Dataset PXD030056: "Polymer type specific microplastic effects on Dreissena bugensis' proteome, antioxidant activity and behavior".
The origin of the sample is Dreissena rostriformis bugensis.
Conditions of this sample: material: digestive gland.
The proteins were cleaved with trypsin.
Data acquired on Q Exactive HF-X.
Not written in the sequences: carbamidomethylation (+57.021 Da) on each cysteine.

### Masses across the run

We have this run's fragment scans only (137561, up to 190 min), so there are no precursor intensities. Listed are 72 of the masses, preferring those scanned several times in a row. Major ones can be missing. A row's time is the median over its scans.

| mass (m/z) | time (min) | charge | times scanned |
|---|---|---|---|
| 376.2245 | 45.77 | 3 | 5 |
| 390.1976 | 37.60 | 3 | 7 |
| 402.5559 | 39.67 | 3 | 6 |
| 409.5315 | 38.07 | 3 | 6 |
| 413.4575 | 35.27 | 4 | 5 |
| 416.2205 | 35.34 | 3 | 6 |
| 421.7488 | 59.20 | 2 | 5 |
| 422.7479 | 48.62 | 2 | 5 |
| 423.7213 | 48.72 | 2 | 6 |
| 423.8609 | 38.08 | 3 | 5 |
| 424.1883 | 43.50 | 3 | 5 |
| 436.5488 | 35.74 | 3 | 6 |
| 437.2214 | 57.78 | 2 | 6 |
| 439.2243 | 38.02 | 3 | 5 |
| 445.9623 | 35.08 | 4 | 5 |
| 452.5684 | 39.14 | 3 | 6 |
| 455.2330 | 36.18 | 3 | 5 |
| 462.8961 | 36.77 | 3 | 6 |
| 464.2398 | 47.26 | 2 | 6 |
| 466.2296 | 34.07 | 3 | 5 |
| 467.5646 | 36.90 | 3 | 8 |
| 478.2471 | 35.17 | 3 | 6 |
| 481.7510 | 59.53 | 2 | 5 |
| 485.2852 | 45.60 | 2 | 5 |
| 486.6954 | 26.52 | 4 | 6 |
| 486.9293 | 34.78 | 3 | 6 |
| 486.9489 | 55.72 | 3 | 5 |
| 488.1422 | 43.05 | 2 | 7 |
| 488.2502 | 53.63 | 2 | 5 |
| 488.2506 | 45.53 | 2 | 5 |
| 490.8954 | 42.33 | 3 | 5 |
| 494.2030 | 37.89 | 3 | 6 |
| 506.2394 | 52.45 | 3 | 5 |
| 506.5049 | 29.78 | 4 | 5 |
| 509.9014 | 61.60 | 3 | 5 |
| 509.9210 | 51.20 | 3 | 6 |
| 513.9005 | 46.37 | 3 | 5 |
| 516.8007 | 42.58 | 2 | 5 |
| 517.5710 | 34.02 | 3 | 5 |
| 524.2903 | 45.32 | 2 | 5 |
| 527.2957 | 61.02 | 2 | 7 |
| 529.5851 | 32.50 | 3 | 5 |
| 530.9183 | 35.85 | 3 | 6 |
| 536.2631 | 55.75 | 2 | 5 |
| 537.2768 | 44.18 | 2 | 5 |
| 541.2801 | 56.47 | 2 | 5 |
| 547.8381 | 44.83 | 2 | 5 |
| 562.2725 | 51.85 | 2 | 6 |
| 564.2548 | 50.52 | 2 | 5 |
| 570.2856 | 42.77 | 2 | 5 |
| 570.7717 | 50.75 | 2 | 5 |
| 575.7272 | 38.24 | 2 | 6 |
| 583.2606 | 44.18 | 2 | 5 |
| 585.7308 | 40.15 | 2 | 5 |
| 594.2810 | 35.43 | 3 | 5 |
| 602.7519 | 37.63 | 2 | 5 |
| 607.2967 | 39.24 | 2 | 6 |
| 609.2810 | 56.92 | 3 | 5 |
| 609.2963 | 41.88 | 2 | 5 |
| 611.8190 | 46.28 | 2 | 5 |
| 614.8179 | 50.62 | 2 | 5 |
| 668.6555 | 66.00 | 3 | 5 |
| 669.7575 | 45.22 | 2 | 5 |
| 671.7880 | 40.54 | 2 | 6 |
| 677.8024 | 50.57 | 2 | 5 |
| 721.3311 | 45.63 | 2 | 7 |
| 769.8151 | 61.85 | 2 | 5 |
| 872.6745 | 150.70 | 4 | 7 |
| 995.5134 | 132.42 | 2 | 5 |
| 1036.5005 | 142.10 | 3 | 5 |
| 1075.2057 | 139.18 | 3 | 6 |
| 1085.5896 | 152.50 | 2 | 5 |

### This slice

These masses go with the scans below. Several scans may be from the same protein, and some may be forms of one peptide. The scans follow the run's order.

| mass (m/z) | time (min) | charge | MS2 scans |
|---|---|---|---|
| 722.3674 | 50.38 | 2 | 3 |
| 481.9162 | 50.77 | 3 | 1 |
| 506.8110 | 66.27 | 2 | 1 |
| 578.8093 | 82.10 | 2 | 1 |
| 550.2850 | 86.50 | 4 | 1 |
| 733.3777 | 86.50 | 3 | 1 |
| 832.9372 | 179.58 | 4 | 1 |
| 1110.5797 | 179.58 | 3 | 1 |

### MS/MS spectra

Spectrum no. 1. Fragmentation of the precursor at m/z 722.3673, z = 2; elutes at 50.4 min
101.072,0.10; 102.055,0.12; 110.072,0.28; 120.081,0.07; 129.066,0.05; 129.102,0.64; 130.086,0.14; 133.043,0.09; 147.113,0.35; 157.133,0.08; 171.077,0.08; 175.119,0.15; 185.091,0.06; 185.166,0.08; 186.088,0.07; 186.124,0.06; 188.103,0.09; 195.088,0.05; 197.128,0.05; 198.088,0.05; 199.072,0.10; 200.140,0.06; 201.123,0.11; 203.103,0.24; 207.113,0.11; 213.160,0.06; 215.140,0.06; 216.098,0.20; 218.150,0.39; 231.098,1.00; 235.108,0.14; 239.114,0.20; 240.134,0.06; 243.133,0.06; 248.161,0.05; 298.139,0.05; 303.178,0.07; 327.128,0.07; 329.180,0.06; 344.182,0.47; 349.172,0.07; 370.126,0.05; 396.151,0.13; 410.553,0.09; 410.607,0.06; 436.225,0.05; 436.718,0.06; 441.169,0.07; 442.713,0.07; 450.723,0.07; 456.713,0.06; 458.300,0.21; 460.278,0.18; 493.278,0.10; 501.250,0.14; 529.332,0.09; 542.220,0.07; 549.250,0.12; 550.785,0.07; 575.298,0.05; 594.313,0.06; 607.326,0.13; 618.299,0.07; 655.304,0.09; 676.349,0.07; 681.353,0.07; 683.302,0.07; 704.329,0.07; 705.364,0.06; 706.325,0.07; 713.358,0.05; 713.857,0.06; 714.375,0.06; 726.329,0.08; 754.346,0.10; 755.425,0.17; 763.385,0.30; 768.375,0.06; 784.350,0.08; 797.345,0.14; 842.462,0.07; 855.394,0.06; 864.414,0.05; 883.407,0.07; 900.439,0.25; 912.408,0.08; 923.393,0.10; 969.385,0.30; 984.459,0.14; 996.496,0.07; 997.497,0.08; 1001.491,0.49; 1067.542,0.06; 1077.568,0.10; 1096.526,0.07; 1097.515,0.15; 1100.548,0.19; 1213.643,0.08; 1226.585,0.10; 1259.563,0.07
Best candidate: TDLITHSTDLEAK, probability 0.99
Source protein: NADP-dependent 3-hydroxy acid dehydrogenase YdfG (DPMN_116537, A0A9D4QUU4, Dreissena polymorpha)
Peak assignments:
y1-H2O: 129.10
y9: 1001.49
y2: 218.15
y1: 147.11
y7: 763.39
imm(H): 110.07
y8: 900.44
y4: 460.28
y9++: 501.25
b9: 984.46
y1-NH3: 130.09
imm(E): 102.06
y2-NH3: 201.12
b11: 1226.59
b2-H2O: 199.07
y8++: 450.72
b6: 681.35
y8-NH3: 883.41
y6: 676.35
int(HSTD): 441.17
y2-H2O: 200.14
precursor-NH3++: 713.86
y3-H2O: 329.18
b7: 768.38
precursor-H2O++: 713.36
y5: 575.30

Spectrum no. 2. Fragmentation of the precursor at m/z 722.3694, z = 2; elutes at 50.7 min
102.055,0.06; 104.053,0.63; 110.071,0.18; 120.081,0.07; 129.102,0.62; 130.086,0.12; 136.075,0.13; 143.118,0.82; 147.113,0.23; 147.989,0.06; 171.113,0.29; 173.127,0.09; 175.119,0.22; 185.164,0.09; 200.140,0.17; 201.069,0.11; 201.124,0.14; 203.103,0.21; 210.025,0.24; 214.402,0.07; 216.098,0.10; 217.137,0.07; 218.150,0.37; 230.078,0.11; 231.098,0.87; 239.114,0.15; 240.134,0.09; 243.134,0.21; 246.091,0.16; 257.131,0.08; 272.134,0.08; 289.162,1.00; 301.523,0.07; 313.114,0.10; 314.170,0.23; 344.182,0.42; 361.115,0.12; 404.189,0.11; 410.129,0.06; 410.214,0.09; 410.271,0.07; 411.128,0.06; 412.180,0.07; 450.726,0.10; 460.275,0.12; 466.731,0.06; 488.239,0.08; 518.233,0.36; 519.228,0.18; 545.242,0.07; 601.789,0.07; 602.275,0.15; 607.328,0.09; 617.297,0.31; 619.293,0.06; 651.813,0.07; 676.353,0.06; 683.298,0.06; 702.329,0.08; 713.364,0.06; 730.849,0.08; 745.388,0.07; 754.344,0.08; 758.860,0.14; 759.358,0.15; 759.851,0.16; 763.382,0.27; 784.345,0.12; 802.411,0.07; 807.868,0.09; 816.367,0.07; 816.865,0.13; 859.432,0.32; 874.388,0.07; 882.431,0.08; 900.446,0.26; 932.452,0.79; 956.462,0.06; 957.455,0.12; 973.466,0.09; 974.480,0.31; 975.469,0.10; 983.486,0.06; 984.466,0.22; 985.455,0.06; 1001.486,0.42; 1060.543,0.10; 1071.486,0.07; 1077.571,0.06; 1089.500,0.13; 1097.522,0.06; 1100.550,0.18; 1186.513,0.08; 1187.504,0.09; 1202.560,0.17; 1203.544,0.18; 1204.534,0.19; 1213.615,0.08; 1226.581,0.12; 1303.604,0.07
Same precursor as scan 1 and at about the same time. The peaks in common include scan 1's y1, y2, y4, y6, y7, y8, y8++ and y9.
Best candidate: TDLITHSTDLEAK, probability 0.99
Source protein: NADP-dependent 3-hydroxy acid dehydrogenase YdfG (DPMN_116537, A0A9D4QUU4, Dreissena polymorpha)
Peak assignments:
y1-H2O: 129.10
y9: 1001.49
y2: 218.15
y7: 763.38
y8: 900.45
y1: 147.11
b9: 984.47
imm(H): 110.07
y2-H2O: 200.14
y2-NH3: 201.12
y4: 460.28
y1-NH3: 130.09
b11: 1226.58
y8++: 450.73
y8-H2O: 882.43
imm(E): 102.06
y6: 676.35
precursor-H2O++: 713.36
y9-H2O: 983.49

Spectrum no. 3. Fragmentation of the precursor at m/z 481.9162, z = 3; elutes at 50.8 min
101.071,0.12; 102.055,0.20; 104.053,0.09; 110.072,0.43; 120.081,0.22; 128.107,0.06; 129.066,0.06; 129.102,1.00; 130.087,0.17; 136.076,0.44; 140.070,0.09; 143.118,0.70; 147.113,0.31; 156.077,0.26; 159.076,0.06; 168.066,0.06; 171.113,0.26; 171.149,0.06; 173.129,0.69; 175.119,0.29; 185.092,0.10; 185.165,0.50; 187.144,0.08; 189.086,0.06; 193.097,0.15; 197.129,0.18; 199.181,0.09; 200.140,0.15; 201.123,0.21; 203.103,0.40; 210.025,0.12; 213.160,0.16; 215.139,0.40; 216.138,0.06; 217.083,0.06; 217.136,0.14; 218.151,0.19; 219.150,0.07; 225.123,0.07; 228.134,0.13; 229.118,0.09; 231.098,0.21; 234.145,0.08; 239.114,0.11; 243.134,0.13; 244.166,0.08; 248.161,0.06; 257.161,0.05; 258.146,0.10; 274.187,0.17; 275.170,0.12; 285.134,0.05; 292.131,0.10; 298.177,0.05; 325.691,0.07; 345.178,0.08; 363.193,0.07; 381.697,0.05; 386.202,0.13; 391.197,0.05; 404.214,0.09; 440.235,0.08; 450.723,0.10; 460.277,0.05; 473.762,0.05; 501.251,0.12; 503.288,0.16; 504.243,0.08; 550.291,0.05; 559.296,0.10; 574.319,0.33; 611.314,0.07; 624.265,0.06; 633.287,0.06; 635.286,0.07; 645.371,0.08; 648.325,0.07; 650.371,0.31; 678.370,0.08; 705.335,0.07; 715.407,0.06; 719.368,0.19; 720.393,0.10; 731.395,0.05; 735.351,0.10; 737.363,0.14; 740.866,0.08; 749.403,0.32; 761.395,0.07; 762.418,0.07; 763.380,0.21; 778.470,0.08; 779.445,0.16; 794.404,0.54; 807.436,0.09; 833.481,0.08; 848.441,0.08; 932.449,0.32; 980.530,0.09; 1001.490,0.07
The same neutral mass as scan 2, at another charge and at about the same time. The peaks in common include scan 2's y1, y2, y4, y7, y8++ and y9.
Best candidate: TDLITHSTDLEAK, probability 0.90
Source protein: NADP-dependent 3-hydroxy acid dehydrogenase YdfG (DPMN_116537, A0A9D4QUU4, Dreissena polymorpha)
Peak assignments:
y1-H2O: 129.10
imm(H): 110.07
y1: 147.11
y2-NH3: 201.12
y7: 763.38
imm(E): 102.06
y2: 218.15
y1-NH3: 130.09
y2-H2O: 200.14
y9++: 501.25
y8++: 450.72
y9: 1001.49
a2: 189.09
b2: 217.08
y4: 460.28

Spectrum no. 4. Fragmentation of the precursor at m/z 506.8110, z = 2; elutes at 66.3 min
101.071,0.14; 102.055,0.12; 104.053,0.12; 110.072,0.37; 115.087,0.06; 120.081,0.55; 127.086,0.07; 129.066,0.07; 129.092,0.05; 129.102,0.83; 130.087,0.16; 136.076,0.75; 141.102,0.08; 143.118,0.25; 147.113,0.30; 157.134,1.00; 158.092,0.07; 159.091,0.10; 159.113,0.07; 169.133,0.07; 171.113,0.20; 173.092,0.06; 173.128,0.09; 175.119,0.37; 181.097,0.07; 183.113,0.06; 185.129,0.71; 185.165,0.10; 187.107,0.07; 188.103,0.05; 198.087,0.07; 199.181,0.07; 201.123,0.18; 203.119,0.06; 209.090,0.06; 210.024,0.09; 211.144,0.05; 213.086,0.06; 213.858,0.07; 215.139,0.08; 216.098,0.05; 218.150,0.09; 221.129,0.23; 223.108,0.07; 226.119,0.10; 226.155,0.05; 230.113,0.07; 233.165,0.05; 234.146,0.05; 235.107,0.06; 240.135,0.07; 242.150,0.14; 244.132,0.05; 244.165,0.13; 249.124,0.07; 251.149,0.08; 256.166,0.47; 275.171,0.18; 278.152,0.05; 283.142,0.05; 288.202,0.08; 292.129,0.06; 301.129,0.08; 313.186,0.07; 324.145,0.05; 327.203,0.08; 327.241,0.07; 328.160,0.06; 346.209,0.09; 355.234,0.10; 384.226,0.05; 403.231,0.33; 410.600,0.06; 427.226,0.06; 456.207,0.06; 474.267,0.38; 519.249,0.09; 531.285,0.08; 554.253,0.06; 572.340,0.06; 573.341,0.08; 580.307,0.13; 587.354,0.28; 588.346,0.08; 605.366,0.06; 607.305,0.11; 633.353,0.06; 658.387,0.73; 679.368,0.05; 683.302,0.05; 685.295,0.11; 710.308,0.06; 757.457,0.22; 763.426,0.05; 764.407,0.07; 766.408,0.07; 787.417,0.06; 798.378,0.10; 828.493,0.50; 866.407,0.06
Best candidate: AIAVALAGAGAK, probability 0.99
Source protein: NADP-dependent 3-hydroxy acid dehydrogenase YdfG (DPMN_116537, A0A9D4QUU4, Dreissena polymorpha)
Peak assignments:
a2: 157.13
y1-H2O: 129.10
y8: 658.39
b2: 185.13
y10: 828.49
b3: 256.17
y6: 474.27
y5: 403.23
y1: 147.11
y7: 587.35
y9: 757.46
y2-NH3: 201.12
y3: 275.17
y1-NH3: 130.09
int(AVA): 242.15
b4: 355.23
y4: 346.21
y2: 218.15
a4: 327.24
int(ALAG): 313.19

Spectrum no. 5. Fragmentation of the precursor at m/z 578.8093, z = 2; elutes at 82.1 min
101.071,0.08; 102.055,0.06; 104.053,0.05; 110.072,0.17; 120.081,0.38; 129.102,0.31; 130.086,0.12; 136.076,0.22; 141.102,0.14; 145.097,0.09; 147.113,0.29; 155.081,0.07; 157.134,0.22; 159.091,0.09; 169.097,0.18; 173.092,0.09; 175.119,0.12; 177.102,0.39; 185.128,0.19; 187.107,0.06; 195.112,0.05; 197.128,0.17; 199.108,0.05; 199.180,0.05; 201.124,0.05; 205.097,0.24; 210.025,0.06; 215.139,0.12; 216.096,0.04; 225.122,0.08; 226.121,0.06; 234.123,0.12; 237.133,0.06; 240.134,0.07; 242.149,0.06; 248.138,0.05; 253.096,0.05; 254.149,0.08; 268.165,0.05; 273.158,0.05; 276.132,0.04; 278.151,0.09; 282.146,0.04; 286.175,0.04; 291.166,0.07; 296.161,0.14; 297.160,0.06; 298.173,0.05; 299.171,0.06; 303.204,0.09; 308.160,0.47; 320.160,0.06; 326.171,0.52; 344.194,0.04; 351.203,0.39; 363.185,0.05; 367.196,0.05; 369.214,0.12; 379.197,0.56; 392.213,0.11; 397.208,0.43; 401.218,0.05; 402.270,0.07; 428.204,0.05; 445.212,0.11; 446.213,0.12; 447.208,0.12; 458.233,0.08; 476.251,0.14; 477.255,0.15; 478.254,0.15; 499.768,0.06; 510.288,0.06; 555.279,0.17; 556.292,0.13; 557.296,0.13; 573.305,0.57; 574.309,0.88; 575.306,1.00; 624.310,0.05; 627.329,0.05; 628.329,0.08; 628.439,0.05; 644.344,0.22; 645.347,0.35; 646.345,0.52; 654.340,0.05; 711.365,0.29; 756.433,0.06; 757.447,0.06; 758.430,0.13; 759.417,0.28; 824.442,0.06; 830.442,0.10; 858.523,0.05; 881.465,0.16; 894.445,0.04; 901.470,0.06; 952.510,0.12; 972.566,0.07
Best candidate: GFAGLGVYSGTK, probability 0.90
Source protein: NADP-dependent 3-hydroxy acid dehydrogenase YdfG (DPMN_116537, A0A9D4QUU4, Dreissena polymorpha)
Peak assignments:
a2: 177.10
imm(F): 120.08
y1-H2O: 129.10
y1: 147.11
y7: 711.37
b2: 205.10
imm(Y): 136.08
y5: 555.28
y9: 881.47
y1-NH3: 130.09
y10: 952.51
y4: 392.21
y8: 824.44
y6: 654.34
a3: 248.14
b3: 276.13

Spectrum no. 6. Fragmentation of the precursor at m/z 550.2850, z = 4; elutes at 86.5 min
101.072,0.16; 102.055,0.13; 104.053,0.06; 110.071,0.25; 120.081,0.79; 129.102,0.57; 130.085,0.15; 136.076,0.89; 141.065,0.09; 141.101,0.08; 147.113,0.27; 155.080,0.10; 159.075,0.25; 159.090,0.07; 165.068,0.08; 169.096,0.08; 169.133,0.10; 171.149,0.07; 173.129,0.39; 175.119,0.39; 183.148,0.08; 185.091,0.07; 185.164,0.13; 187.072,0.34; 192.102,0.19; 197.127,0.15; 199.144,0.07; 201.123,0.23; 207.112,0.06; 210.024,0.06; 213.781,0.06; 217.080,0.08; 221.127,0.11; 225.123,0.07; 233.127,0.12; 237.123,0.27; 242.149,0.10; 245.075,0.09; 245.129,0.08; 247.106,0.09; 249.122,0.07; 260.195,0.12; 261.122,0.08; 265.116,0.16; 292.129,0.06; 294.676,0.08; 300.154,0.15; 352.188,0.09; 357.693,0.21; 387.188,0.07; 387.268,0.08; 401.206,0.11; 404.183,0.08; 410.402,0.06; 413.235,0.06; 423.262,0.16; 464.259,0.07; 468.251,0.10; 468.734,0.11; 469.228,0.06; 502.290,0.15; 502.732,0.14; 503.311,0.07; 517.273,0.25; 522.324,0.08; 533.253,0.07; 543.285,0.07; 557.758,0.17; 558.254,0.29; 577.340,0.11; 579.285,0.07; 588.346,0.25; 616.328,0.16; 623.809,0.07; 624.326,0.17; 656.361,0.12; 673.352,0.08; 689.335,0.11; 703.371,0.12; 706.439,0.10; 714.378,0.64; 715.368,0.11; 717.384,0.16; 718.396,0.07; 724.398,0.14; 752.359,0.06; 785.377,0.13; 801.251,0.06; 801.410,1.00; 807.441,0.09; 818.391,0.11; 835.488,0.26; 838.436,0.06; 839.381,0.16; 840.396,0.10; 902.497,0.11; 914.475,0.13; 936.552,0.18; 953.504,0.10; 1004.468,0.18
Best candidate: no reliable match

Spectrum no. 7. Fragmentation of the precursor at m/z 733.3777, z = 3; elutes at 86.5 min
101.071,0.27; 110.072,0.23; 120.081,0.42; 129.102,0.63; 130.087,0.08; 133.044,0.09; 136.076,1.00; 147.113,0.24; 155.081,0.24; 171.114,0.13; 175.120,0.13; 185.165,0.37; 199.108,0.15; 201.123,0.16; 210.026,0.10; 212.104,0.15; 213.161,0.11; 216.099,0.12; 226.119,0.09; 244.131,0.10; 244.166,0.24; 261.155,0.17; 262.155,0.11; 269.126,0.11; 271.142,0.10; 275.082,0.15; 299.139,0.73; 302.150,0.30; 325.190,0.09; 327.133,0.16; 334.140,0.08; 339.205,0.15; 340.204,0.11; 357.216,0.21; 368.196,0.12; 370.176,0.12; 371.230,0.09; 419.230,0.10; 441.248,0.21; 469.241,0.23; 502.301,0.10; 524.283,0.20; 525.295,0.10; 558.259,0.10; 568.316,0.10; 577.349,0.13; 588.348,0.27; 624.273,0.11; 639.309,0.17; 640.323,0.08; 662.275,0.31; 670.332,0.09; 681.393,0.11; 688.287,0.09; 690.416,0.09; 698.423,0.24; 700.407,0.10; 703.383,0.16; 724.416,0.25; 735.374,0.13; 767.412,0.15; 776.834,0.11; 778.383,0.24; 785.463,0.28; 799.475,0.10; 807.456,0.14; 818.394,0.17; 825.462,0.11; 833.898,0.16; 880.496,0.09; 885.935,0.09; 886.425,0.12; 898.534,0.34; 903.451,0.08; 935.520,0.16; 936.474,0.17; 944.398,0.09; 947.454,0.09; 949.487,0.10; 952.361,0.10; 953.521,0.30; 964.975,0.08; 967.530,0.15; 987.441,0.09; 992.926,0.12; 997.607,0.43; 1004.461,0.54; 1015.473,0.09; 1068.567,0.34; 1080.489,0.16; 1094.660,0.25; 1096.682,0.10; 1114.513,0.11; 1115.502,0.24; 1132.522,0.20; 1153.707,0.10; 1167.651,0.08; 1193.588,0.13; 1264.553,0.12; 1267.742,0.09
Best candidate: no reliable match

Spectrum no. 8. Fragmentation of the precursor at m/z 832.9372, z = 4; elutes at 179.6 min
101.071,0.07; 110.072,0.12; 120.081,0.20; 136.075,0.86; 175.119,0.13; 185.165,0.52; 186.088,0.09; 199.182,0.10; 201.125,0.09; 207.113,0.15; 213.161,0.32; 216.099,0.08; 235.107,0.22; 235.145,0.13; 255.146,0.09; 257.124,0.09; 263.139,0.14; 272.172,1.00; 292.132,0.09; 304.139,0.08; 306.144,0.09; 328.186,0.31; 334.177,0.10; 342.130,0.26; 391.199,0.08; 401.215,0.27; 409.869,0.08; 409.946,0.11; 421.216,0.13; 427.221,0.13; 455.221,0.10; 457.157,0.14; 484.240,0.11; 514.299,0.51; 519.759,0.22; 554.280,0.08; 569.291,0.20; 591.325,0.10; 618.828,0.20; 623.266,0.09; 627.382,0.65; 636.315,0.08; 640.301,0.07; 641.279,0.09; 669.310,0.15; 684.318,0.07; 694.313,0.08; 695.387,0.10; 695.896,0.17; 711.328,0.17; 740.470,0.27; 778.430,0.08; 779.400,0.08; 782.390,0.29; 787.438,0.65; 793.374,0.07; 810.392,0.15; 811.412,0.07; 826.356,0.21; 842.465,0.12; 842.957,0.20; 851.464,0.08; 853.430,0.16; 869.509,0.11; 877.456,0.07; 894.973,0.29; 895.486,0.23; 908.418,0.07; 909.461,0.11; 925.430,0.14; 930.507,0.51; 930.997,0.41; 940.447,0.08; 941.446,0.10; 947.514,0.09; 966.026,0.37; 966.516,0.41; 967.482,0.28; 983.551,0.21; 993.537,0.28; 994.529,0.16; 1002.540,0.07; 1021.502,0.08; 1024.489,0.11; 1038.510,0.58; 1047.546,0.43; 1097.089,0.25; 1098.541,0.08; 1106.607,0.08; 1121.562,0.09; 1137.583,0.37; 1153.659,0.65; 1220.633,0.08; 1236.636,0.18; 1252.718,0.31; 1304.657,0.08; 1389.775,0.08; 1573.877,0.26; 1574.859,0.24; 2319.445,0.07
Best candidate: VLDPQDIANAVVYAASQPSHVGLNEILIEPR, probability 0.90
Source protein: NADP-dependent 3-hydroxy acid dehydrogenase YdfG (DPMN_116537, A0A9D4QUU4, Dreissena polymorpha)
Peak assignments:
y2: 272.17
imm(Y): 136.08
y10: 1153.66
y14++: 787.44
y5: 627.38
a2: 185.17
y4: 514.30
y17++: 930.51
y19++: 1047.55
y8-NH3: 966.52
y18++: 966.03
b2: 213.16
y11: 1252.72
b3: 328.19
y16++: 894.97
y6: 740.47
y3: 401.22
y14: 1573.88
y20++: 1097.09
int(YA): 235.11
y8: 983.55
y15-NH3++: 842.96
int(YA-CO): 207.11
int(VY): 263.14
int(VY-CO): 235.15
y1: 175.12
imm(H): 110.07
y15-H2O++: 842.47
y7: 869.51
y12++: 695.39
int(PSHVGL): 591.33
int(VYA): 334.18
int(ANA): 257.12
int(YAA): 306.14
y2-NH3: 255.15
int(AN): 186.09
int(SQ): 216.10
y15++: 851.46
y12: 1389.78
y14-H2O++: 778.43
imm(Q): 101.07

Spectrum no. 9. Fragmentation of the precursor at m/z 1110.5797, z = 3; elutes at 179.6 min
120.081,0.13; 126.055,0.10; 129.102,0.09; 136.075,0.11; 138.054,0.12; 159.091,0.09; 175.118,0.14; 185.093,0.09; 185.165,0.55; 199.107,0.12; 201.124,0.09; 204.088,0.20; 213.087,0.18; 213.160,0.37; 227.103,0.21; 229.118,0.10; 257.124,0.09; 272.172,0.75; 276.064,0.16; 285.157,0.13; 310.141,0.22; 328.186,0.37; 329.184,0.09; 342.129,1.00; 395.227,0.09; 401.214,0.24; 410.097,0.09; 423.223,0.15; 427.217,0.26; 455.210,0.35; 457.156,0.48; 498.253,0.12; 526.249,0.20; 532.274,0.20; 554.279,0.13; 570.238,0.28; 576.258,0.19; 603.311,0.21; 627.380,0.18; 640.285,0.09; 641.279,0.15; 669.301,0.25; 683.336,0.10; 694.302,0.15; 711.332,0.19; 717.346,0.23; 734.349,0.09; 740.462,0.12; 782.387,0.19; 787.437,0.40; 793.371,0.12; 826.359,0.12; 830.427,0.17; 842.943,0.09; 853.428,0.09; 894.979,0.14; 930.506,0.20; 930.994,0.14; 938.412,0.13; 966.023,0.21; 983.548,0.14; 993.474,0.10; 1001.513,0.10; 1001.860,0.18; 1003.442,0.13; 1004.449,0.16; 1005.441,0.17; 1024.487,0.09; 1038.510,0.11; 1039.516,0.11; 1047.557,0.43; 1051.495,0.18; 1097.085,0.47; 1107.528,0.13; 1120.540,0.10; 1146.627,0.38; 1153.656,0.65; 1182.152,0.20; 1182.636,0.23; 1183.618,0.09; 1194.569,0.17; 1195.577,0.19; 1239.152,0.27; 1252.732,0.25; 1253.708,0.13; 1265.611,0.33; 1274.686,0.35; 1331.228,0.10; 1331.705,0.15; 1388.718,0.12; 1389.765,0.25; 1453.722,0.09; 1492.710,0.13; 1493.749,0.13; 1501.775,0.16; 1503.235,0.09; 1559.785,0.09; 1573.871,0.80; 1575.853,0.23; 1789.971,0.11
Relative to scan 8, the neutral mass is about 1.00 Da heavier. The peaks in common include scan 8's y12, y14, y14++, y16++, y17++, y18++, y19++ and y20++.
Best candidate: VLDPQ[+0.9840]DIANAVVYAASQPSHVGLNEILIEPR, probability 0.95
Source protein: NADP-dependent 3-hydroxy acid dehydrogenase YdfG (DPMN_116537, A0A9D4QUU4, Dreissena polymorpha)
Peak assignments:
int(DPQ[+0.9840]): 342.13
y14: 1573.87
y2: 272.17
y10: 1153.66
a2: 185.17
int(DPQ[+0.9840]D): 457.16
y20++: 1097.09
y19++: 1047.56
y14++: 787.44
y21++: 1146.63
b2: 213.16
b3: 328.19
int(LDPQ[+0.9840]): 455.21
y24++: 1274.69
y23++: 1239.15
b6: 669.30
y11: 1252.73
y12: 1389.77
y3: 401.21
int(PQ[+0.9840]): 227.10
y18++: 966.02
int(PQ[+0.9840]DIA): 526.25
y22++: 1182.15
y17++: 930.51
b7: 782.39
int(DP): 213.09
y5: 627.38
y28++: 1501.78
y1: 175.12
y8: 983.55
y16++: 894.98
int(NAV): 285.16
b5: 554.28
y26++: 1388.72
y6: 740.46
int(PQ[+0.9840]-CO): 199.11
b20++: 1039.52
b10: 1038.51
imm(Y): 136.08
int(LD): 229.12
y25++: 1331.23
b11-NH3: 1120.54
int(LD-CO): 201.12
b14-NH3: 1453.72
int(ANA): 257.12
int(PS): 185.09
y15-NH3++: 842.94
b8: 853.43

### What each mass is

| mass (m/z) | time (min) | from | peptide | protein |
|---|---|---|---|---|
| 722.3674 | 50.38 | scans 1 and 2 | TDLITHSTDLEAK | NADP-dependent 3-hydroxy acid dehydrogenase YdfG (A0A9D4QUU4) |
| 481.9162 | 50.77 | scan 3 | TDLITHSTDLEAK | NADP-dependent 3-hydroxy acid dehydrogenase YdfG (A0A9D4QUU4) |
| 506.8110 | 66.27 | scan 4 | AIAVALAGAGAK | NADP-dependent 3-hydroxy acid dehydrogenase YdfG (A0A9D4QUU4) |
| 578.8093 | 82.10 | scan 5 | GFAGLGVYSGTK | NADP-dependent 3-hydroxy acid dehydrogenase YdfG (A0A9D4QUU4) |
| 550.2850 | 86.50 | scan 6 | unlabelled | - |
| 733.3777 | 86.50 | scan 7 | unlabelled | - |
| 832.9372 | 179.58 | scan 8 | VLDPQDIANAVVYAASQPSHVGLNEILIEPR | NADP-dependent 3-hydroxy acid dehydrogenase YdfG (A0A9D4QUU4) |
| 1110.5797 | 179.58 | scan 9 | VLDPQ[+0.9840]DIANAVVYAASQPSHVGLNEILIEPR | NADP-dependent 3-hydroxy acid dehydrogenase YdfG (A0A9D4QUU4) |

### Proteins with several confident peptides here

- Scans 1, 2, 3, 4, 5, 8 and 9: 4 peptides of NADP-dependent 3-hydroxy acid dehydrogenase YdfG (DPMN_116537, A0A9D4QUU4, Dreissena polymorpha). These scans cover residues 25-36, 152-163, 194-206 and 217-247 of its 251 residues.